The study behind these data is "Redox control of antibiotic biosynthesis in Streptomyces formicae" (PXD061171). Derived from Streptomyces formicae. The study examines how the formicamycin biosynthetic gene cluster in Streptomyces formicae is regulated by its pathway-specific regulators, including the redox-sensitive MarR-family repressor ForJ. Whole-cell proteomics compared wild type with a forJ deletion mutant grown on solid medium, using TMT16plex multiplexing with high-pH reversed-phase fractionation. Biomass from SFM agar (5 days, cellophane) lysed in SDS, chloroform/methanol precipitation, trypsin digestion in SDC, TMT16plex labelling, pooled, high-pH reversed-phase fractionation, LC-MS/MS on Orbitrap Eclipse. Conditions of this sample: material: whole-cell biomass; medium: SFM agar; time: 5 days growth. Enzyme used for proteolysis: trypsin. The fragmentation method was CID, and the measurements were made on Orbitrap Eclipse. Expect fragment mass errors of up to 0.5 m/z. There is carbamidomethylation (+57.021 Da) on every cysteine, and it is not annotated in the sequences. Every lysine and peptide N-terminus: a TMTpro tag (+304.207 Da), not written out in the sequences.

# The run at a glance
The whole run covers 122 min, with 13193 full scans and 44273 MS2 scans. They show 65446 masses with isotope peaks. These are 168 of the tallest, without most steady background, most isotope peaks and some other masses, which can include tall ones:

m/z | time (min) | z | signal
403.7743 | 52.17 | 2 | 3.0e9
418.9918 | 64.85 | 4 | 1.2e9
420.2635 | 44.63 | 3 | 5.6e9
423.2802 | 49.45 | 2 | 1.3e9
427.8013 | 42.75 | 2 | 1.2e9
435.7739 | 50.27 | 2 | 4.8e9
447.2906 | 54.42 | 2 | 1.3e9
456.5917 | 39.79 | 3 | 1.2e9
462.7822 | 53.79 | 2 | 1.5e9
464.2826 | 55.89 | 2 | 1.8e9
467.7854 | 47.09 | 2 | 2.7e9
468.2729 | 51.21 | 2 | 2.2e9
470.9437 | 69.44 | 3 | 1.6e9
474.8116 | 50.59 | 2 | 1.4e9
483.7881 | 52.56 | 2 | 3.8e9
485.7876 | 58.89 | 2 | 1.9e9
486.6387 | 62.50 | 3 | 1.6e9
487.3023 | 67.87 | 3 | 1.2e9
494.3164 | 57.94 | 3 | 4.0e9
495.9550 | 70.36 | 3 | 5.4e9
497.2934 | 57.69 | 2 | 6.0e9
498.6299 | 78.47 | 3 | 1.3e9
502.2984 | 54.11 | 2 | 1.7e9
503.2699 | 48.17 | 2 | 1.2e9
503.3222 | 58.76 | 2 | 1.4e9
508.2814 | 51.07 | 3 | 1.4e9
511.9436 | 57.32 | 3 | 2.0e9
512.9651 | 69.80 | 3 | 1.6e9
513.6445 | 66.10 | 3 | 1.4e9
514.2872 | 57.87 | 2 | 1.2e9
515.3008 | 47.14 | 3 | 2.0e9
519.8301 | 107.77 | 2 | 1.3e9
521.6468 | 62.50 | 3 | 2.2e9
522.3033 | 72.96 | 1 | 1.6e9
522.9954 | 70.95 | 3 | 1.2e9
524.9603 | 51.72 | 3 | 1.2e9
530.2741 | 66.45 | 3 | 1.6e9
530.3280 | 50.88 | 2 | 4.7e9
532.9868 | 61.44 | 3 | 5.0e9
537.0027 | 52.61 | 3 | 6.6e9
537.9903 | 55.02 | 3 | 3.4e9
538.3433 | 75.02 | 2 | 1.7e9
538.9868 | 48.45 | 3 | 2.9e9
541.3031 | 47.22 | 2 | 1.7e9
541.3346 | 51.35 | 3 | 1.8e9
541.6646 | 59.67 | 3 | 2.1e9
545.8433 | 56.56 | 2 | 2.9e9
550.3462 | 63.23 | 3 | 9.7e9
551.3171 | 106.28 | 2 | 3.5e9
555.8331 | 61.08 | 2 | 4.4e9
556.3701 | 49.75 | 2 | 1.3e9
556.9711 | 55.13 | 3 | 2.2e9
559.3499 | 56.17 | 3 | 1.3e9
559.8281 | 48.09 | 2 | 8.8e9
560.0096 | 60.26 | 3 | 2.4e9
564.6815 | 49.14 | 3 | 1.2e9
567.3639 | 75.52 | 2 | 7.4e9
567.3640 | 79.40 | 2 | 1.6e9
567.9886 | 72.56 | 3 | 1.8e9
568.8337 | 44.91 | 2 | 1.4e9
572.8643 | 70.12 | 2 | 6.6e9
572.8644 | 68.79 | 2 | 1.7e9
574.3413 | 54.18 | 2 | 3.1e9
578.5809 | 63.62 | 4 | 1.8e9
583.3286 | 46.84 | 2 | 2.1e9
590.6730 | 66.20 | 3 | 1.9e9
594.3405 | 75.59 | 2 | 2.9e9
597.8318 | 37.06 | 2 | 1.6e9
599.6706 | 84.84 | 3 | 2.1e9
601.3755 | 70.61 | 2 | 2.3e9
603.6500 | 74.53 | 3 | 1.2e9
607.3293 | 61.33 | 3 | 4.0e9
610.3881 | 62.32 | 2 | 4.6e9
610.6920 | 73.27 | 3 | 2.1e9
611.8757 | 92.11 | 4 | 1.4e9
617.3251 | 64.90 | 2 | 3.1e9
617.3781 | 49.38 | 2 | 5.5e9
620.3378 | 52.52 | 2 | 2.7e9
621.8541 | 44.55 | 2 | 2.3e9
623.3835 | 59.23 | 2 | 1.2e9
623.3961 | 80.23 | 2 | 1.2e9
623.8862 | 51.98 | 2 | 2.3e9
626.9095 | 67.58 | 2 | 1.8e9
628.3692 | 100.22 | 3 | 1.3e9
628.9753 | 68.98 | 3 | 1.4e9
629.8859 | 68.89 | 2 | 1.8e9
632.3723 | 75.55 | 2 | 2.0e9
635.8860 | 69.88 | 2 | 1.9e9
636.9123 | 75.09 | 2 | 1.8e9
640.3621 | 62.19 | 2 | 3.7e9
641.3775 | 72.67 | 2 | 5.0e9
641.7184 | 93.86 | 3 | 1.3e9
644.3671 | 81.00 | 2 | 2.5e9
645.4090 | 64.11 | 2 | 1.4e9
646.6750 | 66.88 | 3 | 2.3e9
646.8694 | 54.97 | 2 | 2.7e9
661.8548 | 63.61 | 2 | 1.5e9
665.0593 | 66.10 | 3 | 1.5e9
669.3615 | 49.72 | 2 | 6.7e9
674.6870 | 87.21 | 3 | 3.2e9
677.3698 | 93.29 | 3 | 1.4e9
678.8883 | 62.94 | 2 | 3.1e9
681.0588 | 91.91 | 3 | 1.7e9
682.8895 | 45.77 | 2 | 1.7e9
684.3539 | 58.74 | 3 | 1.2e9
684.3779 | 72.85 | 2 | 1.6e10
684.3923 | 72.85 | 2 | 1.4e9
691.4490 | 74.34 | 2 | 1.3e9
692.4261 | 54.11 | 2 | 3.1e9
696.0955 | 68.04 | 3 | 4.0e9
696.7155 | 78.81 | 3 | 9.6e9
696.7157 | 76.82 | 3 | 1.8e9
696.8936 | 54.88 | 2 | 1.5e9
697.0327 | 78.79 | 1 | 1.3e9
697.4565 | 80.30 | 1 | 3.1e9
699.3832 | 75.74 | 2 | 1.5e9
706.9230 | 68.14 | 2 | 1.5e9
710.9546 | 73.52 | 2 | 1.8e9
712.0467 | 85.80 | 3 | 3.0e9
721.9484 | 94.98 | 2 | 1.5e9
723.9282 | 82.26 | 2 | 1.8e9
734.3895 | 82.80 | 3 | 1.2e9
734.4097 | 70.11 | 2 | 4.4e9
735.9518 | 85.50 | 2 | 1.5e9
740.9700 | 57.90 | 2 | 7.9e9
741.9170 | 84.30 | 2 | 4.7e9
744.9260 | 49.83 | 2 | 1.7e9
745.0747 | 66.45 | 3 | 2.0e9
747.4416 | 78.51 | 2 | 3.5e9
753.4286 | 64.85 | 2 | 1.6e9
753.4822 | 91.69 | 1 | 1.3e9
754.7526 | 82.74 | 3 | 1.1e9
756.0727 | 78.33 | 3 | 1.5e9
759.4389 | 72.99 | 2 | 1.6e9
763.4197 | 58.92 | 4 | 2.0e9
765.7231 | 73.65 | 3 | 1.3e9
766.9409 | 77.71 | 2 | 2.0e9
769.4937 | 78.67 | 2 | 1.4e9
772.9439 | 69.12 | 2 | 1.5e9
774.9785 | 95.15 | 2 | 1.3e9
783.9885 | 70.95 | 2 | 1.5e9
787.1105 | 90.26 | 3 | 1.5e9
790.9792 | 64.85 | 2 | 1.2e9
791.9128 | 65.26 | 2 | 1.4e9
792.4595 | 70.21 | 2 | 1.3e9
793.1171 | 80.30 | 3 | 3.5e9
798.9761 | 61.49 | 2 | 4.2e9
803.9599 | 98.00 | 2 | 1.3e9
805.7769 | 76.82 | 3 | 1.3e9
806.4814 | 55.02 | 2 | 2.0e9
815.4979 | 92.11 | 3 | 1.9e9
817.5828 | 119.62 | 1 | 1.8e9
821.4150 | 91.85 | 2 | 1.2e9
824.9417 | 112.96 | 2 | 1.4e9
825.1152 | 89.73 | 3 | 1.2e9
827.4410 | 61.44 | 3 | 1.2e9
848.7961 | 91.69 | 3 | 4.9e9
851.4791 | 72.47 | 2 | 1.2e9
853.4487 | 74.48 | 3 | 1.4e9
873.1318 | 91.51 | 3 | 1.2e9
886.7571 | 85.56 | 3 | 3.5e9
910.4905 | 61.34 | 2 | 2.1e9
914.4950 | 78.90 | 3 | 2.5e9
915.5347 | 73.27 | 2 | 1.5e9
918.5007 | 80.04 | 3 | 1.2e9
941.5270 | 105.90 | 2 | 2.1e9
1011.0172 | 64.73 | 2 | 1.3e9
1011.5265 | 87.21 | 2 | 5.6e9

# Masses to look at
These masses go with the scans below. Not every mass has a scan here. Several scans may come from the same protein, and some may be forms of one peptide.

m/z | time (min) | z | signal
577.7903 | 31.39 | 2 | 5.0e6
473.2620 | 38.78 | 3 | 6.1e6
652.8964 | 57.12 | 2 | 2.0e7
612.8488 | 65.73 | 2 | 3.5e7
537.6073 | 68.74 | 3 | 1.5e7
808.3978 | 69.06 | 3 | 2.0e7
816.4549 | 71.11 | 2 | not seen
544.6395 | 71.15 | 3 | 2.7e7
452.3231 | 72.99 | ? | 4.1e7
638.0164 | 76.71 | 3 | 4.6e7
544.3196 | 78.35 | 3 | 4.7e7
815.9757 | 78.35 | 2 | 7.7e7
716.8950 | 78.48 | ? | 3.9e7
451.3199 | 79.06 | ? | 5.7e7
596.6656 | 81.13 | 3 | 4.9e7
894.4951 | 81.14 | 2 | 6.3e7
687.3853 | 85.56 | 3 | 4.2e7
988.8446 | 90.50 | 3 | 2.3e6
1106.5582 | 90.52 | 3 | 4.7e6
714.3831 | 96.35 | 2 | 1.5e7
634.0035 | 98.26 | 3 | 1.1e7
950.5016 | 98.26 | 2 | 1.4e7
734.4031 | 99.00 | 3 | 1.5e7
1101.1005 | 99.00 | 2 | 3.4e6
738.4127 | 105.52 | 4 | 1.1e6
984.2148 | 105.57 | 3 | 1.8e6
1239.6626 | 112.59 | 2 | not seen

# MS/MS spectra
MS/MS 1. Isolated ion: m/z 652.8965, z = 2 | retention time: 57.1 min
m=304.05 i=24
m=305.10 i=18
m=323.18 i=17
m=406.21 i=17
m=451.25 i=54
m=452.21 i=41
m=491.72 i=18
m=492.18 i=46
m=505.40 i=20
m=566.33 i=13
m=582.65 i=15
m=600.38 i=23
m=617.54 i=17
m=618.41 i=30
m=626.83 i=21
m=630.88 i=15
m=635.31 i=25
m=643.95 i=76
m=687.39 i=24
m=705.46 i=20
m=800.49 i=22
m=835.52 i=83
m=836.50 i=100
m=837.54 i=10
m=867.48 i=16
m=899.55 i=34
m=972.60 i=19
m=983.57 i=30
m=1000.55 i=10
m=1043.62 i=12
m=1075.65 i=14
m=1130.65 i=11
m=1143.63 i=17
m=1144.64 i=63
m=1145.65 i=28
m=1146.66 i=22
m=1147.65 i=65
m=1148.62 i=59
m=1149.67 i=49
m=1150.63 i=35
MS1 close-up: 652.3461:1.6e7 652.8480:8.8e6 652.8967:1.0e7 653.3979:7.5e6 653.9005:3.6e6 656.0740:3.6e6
Interpreted peaks: 406.21 = b1, 505.40 = b2, 600.38 = y6 or b3-H2O, 618.41 = b3, 643.95 = precursor-H2O++, 687.39 = y7, 705.46 = b4, 800.49 = y8, 899.55 = y9, 972.60 = b7, 1043.62 = b8, 1130.65 = b9
What it could be:
  TVLSPAVASR [0.99]
From: Two-component system response regulator (KY5_5593, A0A291QFZ0)

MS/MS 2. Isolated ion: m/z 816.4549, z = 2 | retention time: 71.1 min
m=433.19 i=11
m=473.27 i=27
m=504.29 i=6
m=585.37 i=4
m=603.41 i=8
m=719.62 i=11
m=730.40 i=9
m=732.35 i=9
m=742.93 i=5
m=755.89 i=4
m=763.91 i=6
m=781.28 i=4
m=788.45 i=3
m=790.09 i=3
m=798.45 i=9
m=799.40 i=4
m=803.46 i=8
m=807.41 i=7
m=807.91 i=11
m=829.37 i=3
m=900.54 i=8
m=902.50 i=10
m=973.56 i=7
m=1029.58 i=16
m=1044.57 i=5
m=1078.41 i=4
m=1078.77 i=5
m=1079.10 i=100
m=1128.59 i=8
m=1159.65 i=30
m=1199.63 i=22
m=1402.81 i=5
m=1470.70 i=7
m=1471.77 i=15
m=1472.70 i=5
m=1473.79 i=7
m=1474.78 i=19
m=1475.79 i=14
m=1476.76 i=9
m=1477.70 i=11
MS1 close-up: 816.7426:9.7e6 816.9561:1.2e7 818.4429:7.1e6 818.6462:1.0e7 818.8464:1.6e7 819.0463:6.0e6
Interpreted peaks: 433.19 = b1, 473.27 = y4, 504.29 = b2, 585.37 = b3-H2O, 603.41 = b3, 730.40 = y7, 732.35 = b4, 803.46 = b5, 807.41 = precursor-H2O++, 829.37 = y8, 900.54 = y9, 902.50 = b6, 973.56 = b7, 1029.58 = y10, 1044.57 = b8, 1128.59 = y11, 1159.65 = b9, 1199.63 = y12
What it could be:
  QAVEAVAADLNAR [0.99]
From: Phosphoenolpyruvate-protein phosphotransferase (KY5_1120, A0A291Q3P3)

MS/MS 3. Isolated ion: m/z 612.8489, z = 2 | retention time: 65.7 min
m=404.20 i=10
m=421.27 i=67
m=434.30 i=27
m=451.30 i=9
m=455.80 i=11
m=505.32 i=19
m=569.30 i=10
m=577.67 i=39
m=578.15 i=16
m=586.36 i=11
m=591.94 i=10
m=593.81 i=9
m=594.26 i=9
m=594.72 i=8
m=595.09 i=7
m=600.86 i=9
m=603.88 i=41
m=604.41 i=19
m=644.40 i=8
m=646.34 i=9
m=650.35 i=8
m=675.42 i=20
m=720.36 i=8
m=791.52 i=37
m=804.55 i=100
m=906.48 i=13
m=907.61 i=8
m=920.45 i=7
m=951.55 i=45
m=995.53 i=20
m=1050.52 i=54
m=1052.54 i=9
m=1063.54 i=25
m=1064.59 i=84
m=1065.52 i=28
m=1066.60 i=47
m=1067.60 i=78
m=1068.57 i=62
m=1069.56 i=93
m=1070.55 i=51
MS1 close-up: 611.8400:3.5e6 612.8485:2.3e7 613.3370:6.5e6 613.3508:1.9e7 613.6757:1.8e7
Interpreted peaks: 404.20 = y3-NH3, 421.27 = y3, 434.30 = b1, 505.32 = b2, 586.36 = b3-H2O, 603.88 = precursor-H2O++, 604.41 = b3, 675.42 = b4, 720.36 = y6, 791.52 = y7, 804.55 = b5, 951.55 = b6, 1050.52 = b7
What it could be:
  EAVAEFVR [0.99]
From: L-allo-threonine aldolase (KY5_4475c, A0A291QDF4)

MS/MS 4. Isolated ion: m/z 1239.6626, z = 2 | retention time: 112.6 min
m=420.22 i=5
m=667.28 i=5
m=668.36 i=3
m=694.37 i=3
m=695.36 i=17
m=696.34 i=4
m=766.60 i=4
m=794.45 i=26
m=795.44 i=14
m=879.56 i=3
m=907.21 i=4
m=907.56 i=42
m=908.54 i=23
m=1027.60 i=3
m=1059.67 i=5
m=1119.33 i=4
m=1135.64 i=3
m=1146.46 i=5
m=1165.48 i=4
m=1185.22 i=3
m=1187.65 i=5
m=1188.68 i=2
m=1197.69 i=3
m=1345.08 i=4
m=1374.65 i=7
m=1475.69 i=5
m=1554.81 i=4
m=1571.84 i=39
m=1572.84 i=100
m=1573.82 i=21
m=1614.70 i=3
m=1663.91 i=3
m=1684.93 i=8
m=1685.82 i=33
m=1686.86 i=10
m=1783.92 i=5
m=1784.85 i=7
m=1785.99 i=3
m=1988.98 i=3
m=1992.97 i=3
Interpreted peaks: 420.22 = b1, 667.28 = a4, 695.36 = b4, 696.34 = b4 isotope, 766.60 = a5, 794.45 = b5, 795.44 = b5 isotope, 879.56 = a6, 907.56 = b6, 908.54 = b6 isotope, 1187.65 = y11, 1188.68 = y11 isotope, 1554.81 = y14-NH3, 1571.84 = y14, 1684.93 = y15, 1783.92 = y16
What it could be:
  DAGFVLPTWEELTEVVAAAR [0.90]
From: L-allo-threonine aldolase (KY5_4475c, A0A291QDF4)

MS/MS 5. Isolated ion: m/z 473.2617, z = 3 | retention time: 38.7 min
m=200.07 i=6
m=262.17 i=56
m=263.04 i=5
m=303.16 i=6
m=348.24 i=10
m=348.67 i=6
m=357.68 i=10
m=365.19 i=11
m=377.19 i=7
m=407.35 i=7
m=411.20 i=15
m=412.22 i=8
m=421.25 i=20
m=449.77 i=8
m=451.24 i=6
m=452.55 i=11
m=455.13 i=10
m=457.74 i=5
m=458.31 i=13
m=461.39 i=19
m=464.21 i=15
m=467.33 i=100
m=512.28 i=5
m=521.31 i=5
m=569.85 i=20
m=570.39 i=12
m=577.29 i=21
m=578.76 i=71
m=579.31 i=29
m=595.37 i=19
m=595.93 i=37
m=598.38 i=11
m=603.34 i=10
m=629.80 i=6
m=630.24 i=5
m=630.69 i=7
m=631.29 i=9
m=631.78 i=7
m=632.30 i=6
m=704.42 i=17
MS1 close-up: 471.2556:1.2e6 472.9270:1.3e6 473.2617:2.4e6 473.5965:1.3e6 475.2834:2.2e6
Interpreted peaks: 262.17 = y2, 348.67 = y6-H2O++, 357.68 = y6++, 377.19 = y3, 421.25 = b6++, 458.31 = y4-H2O or b2-NH3, 467.33 = precursor-H2O+++, 512.28 = b8-H2O++, 521.31 = b8++, 569.85 = b9-H2O++, 577.29 = y5, 578.76 = b9++, 603.34 = b4, 704.42 = b5
What it could be:
  GLGATHTVN[Deamidated]SR [0.95]
From: Formaldehyde dehydrogenase MscR, NAD/mycothiol-dependent / S-nitrosomycothiol reductase MscR (KY5_7790, A0A291QMM6)

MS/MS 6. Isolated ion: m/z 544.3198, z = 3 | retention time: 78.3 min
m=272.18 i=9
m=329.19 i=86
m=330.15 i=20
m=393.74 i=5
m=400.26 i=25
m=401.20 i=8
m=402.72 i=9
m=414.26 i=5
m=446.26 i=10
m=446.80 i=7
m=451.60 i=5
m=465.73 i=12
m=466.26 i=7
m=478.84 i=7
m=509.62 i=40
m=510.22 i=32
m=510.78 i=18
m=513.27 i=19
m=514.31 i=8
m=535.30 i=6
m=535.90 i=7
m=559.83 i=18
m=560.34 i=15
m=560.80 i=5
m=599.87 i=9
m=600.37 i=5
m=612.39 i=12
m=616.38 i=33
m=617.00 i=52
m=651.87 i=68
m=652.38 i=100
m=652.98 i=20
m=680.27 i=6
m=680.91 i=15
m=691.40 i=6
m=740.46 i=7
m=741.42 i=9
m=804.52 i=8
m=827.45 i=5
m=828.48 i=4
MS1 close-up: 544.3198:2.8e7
Interpreted peaks: 272.18 = y2, 329.19 = y3, 400.26 = y4, 401.20 = y4 isotope, 402.72 = b5++, 414.26 = y9++, 446.26 = b6++, 465.73 = b7-H2O++, 510.22 = b8++, 513.27 = y5, 514.31 = y5 isotope, 559.83 = b9++, 612.39 = y6, 616.38 = b10++ or b3-H2O, 652.38 = b11++, 691.40 = b4, 740.46 = y8, 804.52 = b5, 827.45 = y9
What it could be:
  SLEGLSGAVLAGPR [0.99]
From: L-allo-threonine aldolase (KY5_4475c, A0A291QDF4)

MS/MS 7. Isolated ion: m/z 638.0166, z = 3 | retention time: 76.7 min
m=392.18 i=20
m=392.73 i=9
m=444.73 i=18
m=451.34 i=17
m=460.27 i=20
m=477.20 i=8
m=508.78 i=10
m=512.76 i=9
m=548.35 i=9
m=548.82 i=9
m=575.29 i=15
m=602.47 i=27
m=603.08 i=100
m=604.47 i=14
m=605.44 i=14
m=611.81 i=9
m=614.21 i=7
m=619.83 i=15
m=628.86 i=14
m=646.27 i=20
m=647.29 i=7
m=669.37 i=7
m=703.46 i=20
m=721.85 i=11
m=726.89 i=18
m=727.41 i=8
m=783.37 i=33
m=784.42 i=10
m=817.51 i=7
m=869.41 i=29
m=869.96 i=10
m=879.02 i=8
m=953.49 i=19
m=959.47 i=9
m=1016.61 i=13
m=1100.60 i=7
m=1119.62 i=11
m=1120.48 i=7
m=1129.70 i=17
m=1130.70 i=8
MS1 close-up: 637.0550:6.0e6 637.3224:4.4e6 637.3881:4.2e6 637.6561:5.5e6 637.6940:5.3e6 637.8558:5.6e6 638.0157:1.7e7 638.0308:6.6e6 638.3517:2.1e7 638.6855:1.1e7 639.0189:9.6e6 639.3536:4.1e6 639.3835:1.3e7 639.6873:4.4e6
Interpreted peaks: 392.18 = y7++, 460.27 = y4, 477.20 = y9++, 508.78 = b7++, 512.76 = y10++, 548.35 = y11++, 575.29 = y5, 604.47 = b2, 646.27 = y6, 647.29 = y6 isotope, 669.37 = b10++, 703.46 = b3, 726.89 = b11++, 783.37 = y7, 784.42 = y7 isotope, 817.51 = b4, 869.41 = b14++, 953.49 = y9, 959.47 = b6, 1016.61 = b7, 1129.70 = b8, 1130.70 = b8 isotope
What it could be:
  WLVNAAGLHADAVDR [0.99]
From: Glycerol-3-phosphate dehydrogenase (KY5_7304, A0A291QL83)

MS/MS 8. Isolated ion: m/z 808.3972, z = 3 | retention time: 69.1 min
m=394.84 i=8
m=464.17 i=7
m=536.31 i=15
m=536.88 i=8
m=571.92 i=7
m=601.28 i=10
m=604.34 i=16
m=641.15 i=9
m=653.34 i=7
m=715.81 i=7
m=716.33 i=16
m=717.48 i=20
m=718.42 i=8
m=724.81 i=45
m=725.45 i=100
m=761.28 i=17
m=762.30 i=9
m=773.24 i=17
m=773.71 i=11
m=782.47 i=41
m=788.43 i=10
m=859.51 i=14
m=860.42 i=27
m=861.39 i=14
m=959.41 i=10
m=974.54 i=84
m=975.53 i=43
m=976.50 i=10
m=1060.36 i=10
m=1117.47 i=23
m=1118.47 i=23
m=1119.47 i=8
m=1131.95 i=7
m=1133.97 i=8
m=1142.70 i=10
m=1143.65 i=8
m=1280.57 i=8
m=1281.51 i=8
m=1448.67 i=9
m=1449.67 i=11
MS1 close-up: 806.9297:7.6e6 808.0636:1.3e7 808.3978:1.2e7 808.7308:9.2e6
Interpreted peaks: 394.84 = b5++, 464.17 = y3, 536.31 = b8++, 571.92 = b9++, 601.28 = y4, 604.34 = b3, 641.15 = y10++, 653.34 = b10++, 715.81 = y12-H2O++, 717.48 = b4, 718.42 = b4 isotope, 724.81 = y12++, 761.28 = y5, 762.30 = y5 isotope, 782.47 = y13++, 788.43 = b5, 859.51 = b6, 860.42 = y6, 861.39 = y6 isotope, 959.41 = y7, 974.54 = b7, 975.53 = b7 isotope, 1060.36 = y8 or b17++, 1117.47 = y9, 1142.70 = b9, 1143.65 = b9 isotope, 1280.57 = y10, 1281.51 = y10 isotope, 1448.67 = y12
What it could be:
  ADLIAADPAYGTVVCHCER as its M+1 isotope [0.99]
From: Glycerol-3-phosphate dehydrogenase (KY5_7304, A0A291QL83)

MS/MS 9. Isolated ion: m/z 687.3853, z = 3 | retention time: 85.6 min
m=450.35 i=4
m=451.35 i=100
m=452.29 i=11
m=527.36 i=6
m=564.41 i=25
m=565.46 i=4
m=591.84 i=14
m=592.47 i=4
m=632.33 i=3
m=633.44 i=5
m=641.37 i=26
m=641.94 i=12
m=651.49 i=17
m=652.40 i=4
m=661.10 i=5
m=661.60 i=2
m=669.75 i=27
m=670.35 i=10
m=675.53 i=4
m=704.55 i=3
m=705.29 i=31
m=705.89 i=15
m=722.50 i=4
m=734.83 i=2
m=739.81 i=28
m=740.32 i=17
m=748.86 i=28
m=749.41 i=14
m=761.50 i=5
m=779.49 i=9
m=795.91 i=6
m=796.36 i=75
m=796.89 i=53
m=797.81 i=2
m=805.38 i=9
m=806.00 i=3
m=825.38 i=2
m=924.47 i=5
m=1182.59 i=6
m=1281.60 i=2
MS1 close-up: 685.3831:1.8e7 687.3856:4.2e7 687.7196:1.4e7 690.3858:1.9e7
Interpreted peaks: 451.35 = y1, 452.29 = y1 isotope, 527.36 = b6++, 564.41 = y2, 565.46 = y2 isotope, 591.84 = b7++, 632.33 = b8-H2O++, 633.44 = y3-H2O, 641.37 = b8++, 651.49 = y3, 652.40 = y3 isotope, 669.75 = b9++, 704.55 = y4-H2O, 705.29 = b10++, 722.50 = y4, 739.81 = b11-H2O++, 748.86 = b11++, 761.50 = y5-H2O, 779.49 = y5, 796.89 = y12++, 805.38 = b12++, 825.38 = b4, 924.47 = b5, 1182.59 = b7, 1281.60 = b8
What it could be:
  YELDVEEVGASLK [0.99]
From: Single-stranded DNA-binding protein (KY5_4036c, A0A291QC54)

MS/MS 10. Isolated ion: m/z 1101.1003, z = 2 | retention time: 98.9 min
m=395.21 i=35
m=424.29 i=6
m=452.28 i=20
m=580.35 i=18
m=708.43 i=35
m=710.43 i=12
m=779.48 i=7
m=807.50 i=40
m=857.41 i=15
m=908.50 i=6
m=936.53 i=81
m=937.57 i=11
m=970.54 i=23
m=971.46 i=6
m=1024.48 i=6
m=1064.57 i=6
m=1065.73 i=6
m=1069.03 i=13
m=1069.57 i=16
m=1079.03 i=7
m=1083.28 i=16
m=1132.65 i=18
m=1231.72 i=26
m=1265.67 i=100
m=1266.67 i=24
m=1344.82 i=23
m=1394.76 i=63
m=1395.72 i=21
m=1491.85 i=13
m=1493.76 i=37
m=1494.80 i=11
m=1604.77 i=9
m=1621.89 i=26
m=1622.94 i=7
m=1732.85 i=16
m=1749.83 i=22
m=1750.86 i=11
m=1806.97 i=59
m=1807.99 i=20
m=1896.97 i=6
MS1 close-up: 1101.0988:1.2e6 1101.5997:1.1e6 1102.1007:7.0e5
Interpreted peaks: 395.21 = y3, 424.29 = a1, 452.28 = b1, 580.35 = b2, 708.43 = b3, 710.43 = y6, 779.48 = a4, 807.50 = b4, 857.41 = y7, 908.50 = a5, 936.53 = b5, 937.57 = b5 isotope, 970.54 = y8, 971.46 = y8 isotope, 1069.57 = y9, 1132.65 = b7, 1231.72 = b8, 1265.67 = y11, 1266.67 = y11 isotope, 1344.82 = b9, 1394.76 = y12, 1395.72 = y12 isotope, 1491.85 = b10, 1493.76 = y13, 1494.80 = y13 isotope, 1604.77 = y14-NH3, 1621.89 = y14, 1622.94 = y14 isotope, 1732.85 = y15-NH3, 1749.83 = y15, 1750.86 = y15 isotope, 1806.97 = b13, 1807.99 = b13 isotope
What it could be:
  FQQVEPVVLFTVDGYR [0.99]
From: Acetoacetyl-CoA synthetase (KY5_1122c, A0A291Q302)

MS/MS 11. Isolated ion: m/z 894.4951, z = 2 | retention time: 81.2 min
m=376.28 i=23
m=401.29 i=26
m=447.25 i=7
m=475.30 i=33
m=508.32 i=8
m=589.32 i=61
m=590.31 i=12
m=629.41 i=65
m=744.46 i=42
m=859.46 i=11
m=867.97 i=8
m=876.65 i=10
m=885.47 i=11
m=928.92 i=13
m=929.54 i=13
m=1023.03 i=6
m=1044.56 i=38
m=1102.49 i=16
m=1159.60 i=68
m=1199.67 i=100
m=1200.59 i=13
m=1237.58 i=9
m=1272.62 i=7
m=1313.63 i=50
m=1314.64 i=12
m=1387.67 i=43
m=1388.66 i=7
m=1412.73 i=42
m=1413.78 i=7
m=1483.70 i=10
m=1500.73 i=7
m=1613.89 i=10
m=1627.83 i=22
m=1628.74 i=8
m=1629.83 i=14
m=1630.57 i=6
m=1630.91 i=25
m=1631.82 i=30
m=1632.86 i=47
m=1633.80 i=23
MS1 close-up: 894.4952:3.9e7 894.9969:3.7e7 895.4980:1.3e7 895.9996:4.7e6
Interpreted peaks: 376.28 = b1, 401.29 = y3, 447.25 = a2, 475.30 = b2, 589.32 = b3, 590.31 = b3 isotope, 629.41 = y5, 744.46 = y6, 859.46 = y7, 885.47 = precursor-H2O++, 929.54 = b7, 1044.56 = b8, 1102.49 = y10, 1159.60 = b9, 1199.67 = y11, 1200.59 = y11 isotope, 1272.62 = b10, 1313.63 = y12, 1314.64 = y12 isotope, 1387.67 = b11, 1388.66 = b11 isotope, 1412.73 = y13, 1413.78 = y13 isotope, 1483.70 = b12-NH3, 1500.73 = b12, 1613.89 = b13
What it could be:
  AVNPGSVDDLDLLR [0.99]
From: Acetoacetyl-CoA synthetase (KY5_1122c, A0A291Q302)

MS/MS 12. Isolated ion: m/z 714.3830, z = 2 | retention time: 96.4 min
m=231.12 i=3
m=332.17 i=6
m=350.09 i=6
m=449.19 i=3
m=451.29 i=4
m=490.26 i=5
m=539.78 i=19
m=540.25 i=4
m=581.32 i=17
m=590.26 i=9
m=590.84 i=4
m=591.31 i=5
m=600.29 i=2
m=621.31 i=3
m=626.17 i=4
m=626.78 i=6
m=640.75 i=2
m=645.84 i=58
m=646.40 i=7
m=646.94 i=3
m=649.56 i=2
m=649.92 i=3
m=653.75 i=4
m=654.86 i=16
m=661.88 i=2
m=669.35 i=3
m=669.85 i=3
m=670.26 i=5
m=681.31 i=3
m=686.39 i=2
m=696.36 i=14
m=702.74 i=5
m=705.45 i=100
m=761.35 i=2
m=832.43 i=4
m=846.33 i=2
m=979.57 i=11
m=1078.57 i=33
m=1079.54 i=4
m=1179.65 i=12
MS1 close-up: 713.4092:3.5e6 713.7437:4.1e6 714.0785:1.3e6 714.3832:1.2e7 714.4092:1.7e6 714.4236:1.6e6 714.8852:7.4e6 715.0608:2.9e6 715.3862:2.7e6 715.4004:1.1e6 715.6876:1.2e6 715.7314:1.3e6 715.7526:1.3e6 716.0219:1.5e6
Interpreted peaks: 231.12 = y2-H2O, 332.17 = y3-H2O, 350.09 = y3, 449.19 = y4, 646.40 = b3, 705.45 = precursor-H2O++, 761.35 = b4, 832.43 = b5, 979.57 = b6, 1078.57 = b7, 1079.54 = b7 isotope, 1179.65 = b8
What it could be:
  LDLDAFVTET [0.99]
From: Formaldehyde dehydrogenase MscR, NAD/mycothiol-dependent / S-nitrosomycothiol reductase MscR (KY5_7790, A0A291QMM6)

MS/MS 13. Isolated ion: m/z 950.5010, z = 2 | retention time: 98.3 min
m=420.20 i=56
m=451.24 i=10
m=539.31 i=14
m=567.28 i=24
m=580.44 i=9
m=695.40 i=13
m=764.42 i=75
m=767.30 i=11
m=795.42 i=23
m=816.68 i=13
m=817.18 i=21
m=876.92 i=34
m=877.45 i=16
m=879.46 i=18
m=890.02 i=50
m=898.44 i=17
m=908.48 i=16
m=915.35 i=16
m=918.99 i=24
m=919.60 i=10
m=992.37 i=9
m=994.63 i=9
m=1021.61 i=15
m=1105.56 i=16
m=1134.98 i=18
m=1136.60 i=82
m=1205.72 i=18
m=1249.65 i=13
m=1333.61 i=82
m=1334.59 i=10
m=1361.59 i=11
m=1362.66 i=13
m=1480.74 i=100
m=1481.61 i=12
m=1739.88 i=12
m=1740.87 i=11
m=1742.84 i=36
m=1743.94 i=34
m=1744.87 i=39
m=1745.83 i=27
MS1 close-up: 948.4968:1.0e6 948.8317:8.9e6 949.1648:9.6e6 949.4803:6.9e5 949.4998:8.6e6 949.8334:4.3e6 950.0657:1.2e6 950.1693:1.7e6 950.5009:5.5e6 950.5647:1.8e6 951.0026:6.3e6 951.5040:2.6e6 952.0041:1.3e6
Interpreted peaks: 420.20 = b1, 539.31 = a2, 567.28 = b2, 764.42 = y6, 767.30 = a4, 795.42 = b4, 879.46 = y7, 908.48 = b5, 992.37 = y8, 1021.61 = b6, 1105.56 = y9, 1136.60 = b7, 1249.65 = b8, 1333.61 = y11, 1334.59 = y11 isotope, 1480.74 = y12, 1481.61 = y12 isotope
What it could be:
  DFPMLIDLYQQGR [0.99]
From: Formaldehyde dehydrogenase MscR, NAD/mycothiol-dependent / S-nitrosomycothiol reductase MscR (KY5_7790, A0A291QMM6)

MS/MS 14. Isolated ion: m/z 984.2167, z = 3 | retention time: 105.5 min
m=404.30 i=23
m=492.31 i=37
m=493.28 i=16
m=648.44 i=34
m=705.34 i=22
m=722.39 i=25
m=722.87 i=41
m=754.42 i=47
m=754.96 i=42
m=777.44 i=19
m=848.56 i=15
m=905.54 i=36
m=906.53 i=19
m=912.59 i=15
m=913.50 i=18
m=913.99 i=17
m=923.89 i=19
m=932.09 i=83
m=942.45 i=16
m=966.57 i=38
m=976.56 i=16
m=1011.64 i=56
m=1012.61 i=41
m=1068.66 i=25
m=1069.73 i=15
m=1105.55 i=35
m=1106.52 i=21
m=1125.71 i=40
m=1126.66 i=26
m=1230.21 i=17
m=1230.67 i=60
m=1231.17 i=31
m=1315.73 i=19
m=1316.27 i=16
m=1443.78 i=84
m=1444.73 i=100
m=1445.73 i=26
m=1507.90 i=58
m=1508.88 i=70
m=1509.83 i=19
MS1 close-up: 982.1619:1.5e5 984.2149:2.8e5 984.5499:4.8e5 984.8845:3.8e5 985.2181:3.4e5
Interpreted peaks: 404.30 = b1, 492.31 = y4, 493.28 = y4 isotope, 648.44 = y6, 722.87 = y15++, 754.42 = b13++, 777.44 = y7, 848.56 = y8, 905.54 = y9, 906.53 = y9 isotope, 912.59 = b6, 913.50 = y19++, 923.89 = b17++, 942.45 = y20++, 976.56 = y10, 1011.64 = b7, 1012.61 = b7 isotope, 1068.66 = b8, 1069.73 = b8 isotope, 1105.55 = y11, 1106.52 = y11 isotope, 1125.71 = b9, 1126.66 = b9 isotope, 1230.67 = b24++, 1443.78 = y15, 1507.90 = b13
What it could be:
  VPLLANVGGPADVPAAVEAGAEGVGLFR [0.90]
From: Phosphoenolpyruvate-protein phosphotransferase (KY5_1120, A0A291Q3P3)

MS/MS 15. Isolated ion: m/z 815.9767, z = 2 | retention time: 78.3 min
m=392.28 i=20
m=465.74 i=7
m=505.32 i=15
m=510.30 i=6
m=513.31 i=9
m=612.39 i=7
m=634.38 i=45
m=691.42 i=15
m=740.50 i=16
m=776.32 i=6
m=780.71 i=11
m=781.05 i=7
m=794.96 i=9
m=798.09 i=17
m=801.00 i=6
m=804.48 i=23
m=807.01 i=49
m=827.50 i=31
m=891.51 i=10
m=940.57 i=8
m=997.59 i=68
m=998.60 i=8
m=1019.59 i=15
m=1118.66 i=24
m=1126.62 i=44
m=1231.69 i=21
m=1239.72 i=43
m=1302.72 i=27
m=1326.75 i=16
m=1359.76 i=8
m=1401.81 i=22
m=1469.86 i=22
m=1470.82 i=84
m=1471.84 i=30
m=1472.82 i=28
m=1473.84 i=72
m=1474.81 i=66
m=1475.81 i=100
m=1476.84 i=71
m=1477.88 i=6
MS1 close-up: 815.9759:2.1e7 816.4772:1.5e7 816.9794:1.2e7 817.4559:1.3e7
Same neutral mass as scan 6, in a different charge state and at about the same time. Shared peaks include scan 6's b4, b5, y5, y6, y8 and y9.
Interpreted peaks: 392.28 = b1, 505.32 = b2, 513.31 = y5, 612.39 = y6, 634.38 = b3, 691.42 = b4, 740.50 = y8, 804.48 = b5, 807.01 = precursor-H2O++, 827.50 = y9, 891.51 = b6, 940.57 = y10, 997.59 = y11, 998.60 = y11 isotope, 1019.59 = b8, 1118.66 = b9, 1126.62 = y12, 1231.69 = b10, 1239.72 = y13, 1302.72 = b11, 1359.76 = b12
What it could be:
  SLEGLSGAVLAGPR [0.99]
From: L-allo-threonine aldolase (KY5_4475c, A0A291QDF4)

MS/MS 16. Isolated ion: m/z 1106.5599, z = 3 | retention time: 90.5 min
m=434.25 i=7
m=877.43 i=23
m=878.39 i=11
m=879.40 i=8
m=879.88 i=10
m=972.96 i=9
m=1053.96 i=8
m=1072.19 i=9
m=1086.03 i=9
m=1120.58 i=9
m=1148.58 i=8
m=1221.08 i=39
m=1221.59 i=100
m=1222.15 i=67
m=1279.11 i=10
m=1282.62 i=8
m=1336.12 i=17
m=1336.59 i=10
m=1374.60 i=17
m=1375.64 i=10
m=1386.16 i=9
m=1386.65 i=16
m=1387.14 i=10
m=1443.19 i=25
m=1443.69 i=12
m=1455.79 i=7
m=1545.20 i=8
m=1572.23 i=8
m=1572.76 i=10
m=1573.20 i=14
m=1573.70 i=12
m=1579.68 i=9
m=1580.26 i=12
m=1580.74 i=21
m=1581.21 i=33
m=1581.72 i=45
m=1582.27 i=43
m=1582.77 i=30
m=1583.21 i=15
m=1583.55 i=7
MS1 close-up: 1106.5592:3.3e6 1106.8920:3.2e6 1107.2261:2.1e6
Interpreted peaks: 434.25 = b1, 877.43 = b6, 878.39 = b6 isotope, 879.88 = y15++, 972.96 = b17++, 1086.03 = b19++, 1120.58 = b9, 1148.58 = y9, 1221.59 = y22++, 1279.11 = y23++, 1282.62 = b22++, 1336.12 = y25++, 1374.60 = y11, 1375.64 = y11 isotope, 1386.65 = y26++, 1443.19 = y27++, 1572.76 = b27++
What it could be:
  ELTGGN[Deamidated]GADVVIEAVGRPETYEQAFYAR [0.90]
From: Formaldehyde dehydrogenase MscR, NAD/mycothiol-dependent / S-nitrosomycothiol reductase MscR (KY5_7790, A0A291QMM6)

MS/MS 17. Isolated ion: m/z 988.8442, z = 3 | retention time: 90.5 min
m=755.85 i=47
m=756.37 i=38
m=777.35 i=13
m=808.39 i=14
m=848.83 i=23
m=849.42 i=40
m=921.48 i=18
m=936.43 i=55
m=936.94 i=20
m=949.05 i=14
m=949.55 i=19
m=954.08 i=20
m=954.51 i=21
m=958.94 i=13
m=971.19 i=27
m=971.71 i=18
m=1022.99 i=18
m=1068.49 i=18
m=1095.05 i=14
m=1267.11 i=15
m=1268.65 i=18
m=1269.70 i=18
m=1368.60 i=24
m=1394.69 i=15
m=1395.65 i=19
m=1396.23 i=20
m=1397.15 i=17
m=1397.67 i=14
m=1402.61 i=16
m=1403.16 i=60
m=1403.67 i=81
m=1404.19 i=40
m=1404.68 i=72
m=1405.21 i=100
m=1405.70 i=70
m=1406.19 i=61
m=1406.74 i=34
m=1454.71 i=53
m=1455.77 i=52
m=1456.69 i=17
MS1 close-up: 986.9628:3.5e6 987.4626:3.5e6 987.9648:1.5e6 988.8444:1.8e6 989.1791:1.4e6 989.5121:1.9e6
Interpreted peaks: 755.85 = b7++, 777.35 = b4, 808.39 = y6, 849.42 = b9++, 921.48 = y7, 949.05 = b11++, 1022.99 = b12++, 1068.49 = y8, 1095.05 = y15++, 1267.11 = y18++, 1268.65 = y10, 1395.65 = b6 or b18++, 1397.67 = y11, 1454.71 = y12, 1455.77 = y12 isotope
What it could be:
  QTNEWKDGESLFLTCSVWR [0.99]
From: Single-stranded DNA-binding protein (KY5_4036c, A0A291QC54)

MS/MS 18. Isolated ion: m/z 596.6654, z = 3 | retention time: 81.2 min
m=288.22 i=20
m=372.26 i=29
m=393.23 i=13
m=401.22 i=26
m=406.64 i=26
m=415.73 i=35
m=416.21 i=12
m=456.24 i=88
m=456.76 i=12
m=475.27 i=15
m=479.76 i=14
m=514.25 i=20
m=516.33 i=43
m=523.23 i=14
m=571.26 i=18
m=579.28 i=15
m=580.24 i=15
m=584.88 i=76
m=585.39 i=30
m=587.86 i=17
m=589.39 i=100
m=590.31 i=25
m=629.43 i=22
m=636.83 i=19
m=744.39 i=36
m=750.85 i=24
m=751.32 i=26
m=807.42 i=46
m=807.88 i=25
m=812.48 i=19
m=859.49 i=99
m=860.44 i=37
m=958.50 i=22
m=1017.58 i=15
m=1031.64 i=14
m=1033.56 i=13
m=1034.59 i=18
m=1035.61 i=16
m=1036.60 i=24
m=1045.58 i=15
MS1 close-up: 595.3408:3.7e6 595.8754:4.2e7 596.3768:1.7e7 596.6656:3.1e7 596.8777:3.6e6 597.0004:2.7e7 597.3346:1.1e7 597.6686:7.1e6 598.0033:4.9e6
Same neutral mass as scan 11, at another charge and at about the same time. Shared peaks include that scan's b2, b3, y3, y5, y6 and y7.
Interpreted peaks: 288.22 = y2, 401.22 = y3, 415.73 = b6++, 456.24 = b7-H2O++, 475.27 = b2, 479.76 = y8++, 516.33 = y4, 523.23 = y9++ or b8++, 580.24 = b9++, 589.39 = b3, 590.31 = b3 isotope, 629.43 = y5, 636.83 = b10++, 744.39 = y6, 750.85 = b12++, 807.42 = b13++, 812.48 = b6-H2O, 859.49 = y7, 860.44 = y7 isotope, 958.50 = y8, 1045.58 = y9
What it could be:
  AVNPGSVDDLDLLR [0.99]
From: Acetoacetyl-CoA synthetase (KY5_1122c, A0A291Q302)

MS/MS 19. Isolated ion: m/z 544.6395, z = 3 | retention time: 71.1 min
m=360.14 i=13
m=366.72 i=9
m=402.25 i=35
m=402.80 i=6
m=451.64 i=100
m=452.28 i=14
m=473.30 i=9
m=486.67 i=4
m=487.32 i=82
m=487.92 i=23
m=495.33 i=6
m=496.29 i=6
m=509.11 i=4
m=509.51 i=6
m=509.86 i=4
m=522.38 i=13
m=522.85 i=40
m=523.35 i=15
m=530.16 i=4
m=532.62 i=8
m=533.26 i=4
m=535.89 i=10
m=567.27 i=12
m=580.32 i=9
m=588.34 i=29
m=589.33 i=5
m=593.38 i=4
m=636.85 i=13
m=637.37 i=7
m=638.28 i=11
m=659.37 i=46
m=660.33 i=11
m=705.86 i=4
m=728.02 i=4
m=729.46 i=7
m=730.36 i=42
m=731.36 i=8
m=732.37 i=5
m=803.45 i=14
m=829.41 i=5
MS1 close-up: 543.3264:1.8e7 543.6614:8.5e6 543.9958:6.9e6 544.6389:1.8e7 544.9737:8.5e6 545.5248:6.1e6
The same neutral mass as scan 2, at another charge and at about the same time. Shared peaks include that scan's b5, y4, y7 and y8.
Interpreted peaks: 360.14 = y3, 366.72 = b4++, 402.25 = b5++, 451.64 = b6++, 473.30 = y4, 487.32 = b7++, 522.85 = b8++, 580.32 = b9++, 588.34 = y5, 589.33 = y5 isotope, 636.85 = b10++, 659.37 = y6, 660.33 = y6 isotope, 729.46 = b12++, 730.36 = y7, 731.36 = y7 isotope, 803.45 = b5, 829.41 = y8
What it could be:
  QAVEAVAADLNAR [0.99]
From: Phosphoenolpyruvate-protein phosphotransferase (KY5_1120, A0A291Q3P3)

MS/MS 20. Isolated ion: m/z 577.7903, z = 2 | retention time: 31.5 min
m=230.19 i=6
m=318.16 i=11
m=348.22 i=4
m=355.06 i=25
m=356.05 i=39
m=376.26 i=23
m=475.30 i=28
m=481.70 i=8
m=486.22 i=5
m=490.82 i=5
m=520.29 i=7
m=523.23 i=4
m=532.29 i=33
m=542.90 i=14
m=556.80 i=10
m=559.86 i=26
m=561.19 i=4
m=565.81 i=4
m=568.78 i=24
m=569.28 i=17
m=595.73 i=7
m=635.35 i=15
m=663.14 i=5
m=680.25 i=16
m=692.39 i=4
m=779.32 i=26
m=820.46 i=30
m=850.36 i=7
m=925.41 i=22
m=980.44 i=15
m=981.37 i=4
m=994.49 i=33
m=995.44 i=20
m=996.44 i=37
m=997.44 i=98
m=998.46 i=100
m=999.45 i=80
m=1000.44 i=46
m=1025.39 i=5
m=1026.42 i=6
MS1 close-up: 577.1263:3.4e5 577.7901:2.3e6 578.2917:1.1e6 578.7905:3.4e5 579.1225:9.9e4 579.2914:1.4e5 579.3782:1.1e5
Interpreted peaks: 318.16 = y2-NH3, 348.22 = a1, 376.26 = b1, 475.30 = b2, 520.29 = y4, 568.78 = precursor-H2O++, 635.35 = b3, 663.14 = y5-NH3, 680.25 = y5, 692.39 = b4, 779.32 = y6, 820.46 = b5, 980.44 = b6, 981.37 = b6 isotope
What it could be:
  AVCGQCR [0.99]
From: Formaldehyde dehydrogenase MscR, NAD/mycothiol-dependent / S-nitrosomycothiol reductase MscR (KY5_7790, A0A291QMM6)

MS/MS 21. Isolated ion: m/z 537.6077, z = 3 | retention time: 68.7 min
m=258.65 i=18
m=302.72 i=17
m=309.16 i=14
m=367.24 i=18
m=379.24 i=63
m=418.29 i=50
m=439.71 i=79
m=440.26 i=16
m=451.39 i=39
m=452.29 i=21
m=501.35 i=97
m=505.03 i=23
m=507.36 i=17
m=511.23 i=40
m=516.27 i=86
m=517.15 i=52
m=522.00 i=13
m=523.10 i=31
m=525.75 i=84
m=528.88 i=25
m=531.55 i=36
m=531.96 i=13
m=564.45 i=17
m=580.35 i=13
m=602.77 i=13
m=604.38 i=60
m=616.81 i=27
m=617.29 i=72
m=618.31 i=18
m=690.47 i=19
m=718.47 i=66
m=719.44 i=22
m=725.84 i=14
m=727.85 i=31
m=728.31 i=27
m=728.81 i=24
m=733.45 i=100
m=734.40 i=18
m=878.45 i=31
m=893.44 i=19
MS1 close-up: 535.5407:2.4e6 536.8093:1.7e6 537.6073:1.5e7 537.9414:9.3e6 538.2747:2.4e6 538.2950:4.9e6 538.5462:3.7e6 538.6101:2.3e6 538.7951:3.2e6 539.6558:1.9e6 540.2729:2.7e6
Interpreted peaks: 258.65 = y4++, 302.72 = b2++, 309.16 = y5++, 367.24 = b3++, 379.24 = y3, 418.29 = b1, 439.71 = y7++, 516.27 = y4, 531.55 = precursor-H2O+++, 604.38 = b2, 616.81 = b7++, 617.29 = y5, 618.31 = y5 isotope, 690.47 = b8++, 718.47 = y6, 719.44 = y6 isotope, 733.45 = b3, 734.40 = b3 isotope, 878.45 = y7, 893.44 = b4
What it could be:
  LWECTTHFGR [0.99]
From: L-allo-threonine aldolase (KY5_4475c, A0A291QDF4)

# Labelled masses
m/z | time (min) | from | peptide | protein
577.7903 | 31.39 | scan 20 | AVCGQCR | Formaldehyde dehydrogenase MscR, NAD/mycothiol-dependent / S-nitrosomycothiol reductase MscR (A0A291QMM6)
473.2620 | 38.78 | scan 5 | GLGATHTVN[Deamidated]SR | Formaldehyde dehydrogenase MscR, NAD/mycothiol-dependent / S-nitrosomycothiol reductase MscR (A0A291QMM6)
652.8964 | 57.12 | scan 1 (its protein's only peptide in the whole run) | TVLSPAVASR | Two-component system response regulator (A0A291QFZ0) (rests on one peptide)
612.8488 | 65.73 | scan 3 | EAVAEFVR | L-allo-threonine aldolase (A0A291QDF4)
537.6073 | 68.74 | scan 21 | LWECTTHFGR | L-allo-threonine aldolase (A0A291QDF4)
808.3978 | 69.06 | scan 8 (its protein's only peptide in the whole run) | ADLIAADPAYGTVVCHCER as its M+1 isotope | Glycerol-3-phosphate dehydrogenase (A0A291QL83) (rests on one peptide)
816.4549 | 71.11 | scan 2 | QAVEAVAADLNAR | Phosphoenolpyruvate-protein phosphotransferase (A0A291Q3P3)
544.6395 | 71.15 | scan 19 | QAVEAVAADLNAR | Phosphoenolpyruvate-protein phosphotransferase (A0A291Q3P3)
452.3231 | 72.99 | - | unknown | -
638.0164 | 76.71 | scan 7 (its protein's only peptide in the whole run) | WLVNAAGLHADAVDR | Glycerol-3-phosphate dehydrogenase (A0A291QL83) (rests on one peptide)
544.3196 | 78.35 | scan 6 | SLEGLSGAVLAGPR | L-allo-threonine aldolase (A0A291QDF4)
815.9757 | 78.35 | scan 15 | SLEGLSGAVLAGPR | L-allo-threonine aldolase (A0A291QDF4)
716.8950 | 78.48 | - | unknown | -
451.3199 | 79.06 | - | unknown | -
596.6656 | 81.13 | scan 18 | AVNPGSVDDLDLLR | Acetoacetyl-CoA synthetase (A0A291Q302)
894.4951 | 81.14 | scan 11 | AVNPGSVDDLDLLR | Acetoacetyl-CoA synthetase (A0A291Q302)
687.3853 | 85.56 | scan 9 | YELDVEEVGASLK | Single-stranded DNA-binding protein (A0A291QC54)
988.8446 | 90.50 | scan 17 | QTNEWKDGESLFLTCSVWR | Single-stranded DNA-binding protein (A0A291QC54)
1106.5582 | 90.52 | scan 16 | ELTGGN[Deamidated]GADVVIEAVGRPETYEQAFYAR | Formaldehyde dehydrogenase MscR, NAD/mycothiol-dependent / S-nitrosomycothiol reductase MscR (A0A291QMM6)
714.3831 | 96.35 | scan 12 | LDLDAFVTET | Formaldehyde dehydrogenase MscR, NAD/mycothiol-dependent / S-nitrosomycothiol reductase MscR (A0A291QMM6)
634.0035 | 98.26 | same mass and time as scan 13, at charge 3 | DFPMLIDLYQQGR | Formaldehyde dehydrogenase MscR, NAD/mycothiol-dependent / S-nitrosomycothiol reductase MscR (A0A291QMM6)
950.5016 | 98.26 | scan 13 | DFPMLIDLYQQGR | Formaldehyde dehydrogenase MscR, NAD/mycothiol-dependent / S-nitrosomycothiol reductase MscR (A0A291QMM6)
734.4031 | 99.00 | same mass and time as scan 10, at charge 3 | FQQVEPVVLFTVDGYR | Acetoacetyl-CoA synthetase (A0A291Q302)
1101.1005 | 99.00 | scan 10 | FQQVEPVVLFTVDGYR | Acetoacetyl-CoA synthetase (A0A291Q302)
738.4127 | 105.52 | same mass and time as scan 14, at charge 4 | VPLLANVGGPADVPAAVEAGAEGVGLFR | Phosphoenolpyruvate-protein phosphotransferase (A0A291Q3P3)
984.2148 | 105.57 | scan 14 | VPLLANVGGPADVPAAVEAGAEGVGLFR | Phosphoenolpyruvate-protein phosphotransferase (A0A291Q3P3)
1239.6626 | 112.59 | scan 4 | DAGFVLPTWEELTEVVAAAR | L-allo-threonine aldolase (A0A291QDF4)

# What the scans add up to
- Scans 2, 14 and 19: 2 peptides of Phosphoenolpyruvate-protein phosphotransferase (KY5_1120, A0A291Q3P3). These scans cover residues 48-60 and 261-288 of its 556 residues.
- Scans 3, 4, 6, 15 and 21: 4 peptides of L-allo-threonine aldolase (KY5_4475c, A0A291QDF4). These scans cover residues 178-197, 210-219, 238-251 and 386-393 of its 397 residues.
- Scans 5, 12, 13, 16 and 20: 5 peptides of Formaldehyde dehydrogenase MscR, NAD/mycothiol-dependent / S-nitrosomycothiol reductase MscR (KY5_7790, A0A291QMM6). These scans cover residues 91-97, 222-232, 242-269 and 314-336 of its 361 residues.
- Scans 7 and 8: 2 peptides of Glycerol-3-phosphate dehydrogenase (KY5_7304, A0A291QL83). These scans cover residues 219-233 and 409-427 of its 482 residues.
- Scans 9 and 17: 2 peptides of Single-stranded DNA-binding protein (KY5_4036c, A0A291QC54). These scans cover residues 43-61 and 99-111 of its 199 residues.
- Scans 10, 11 and 18: 2 peptides of Acetoacetyl-CoA synthetase (KY5_1122c, A0A291Q302). These scans cover residues 192-207 and 638-651 of its 661 residues.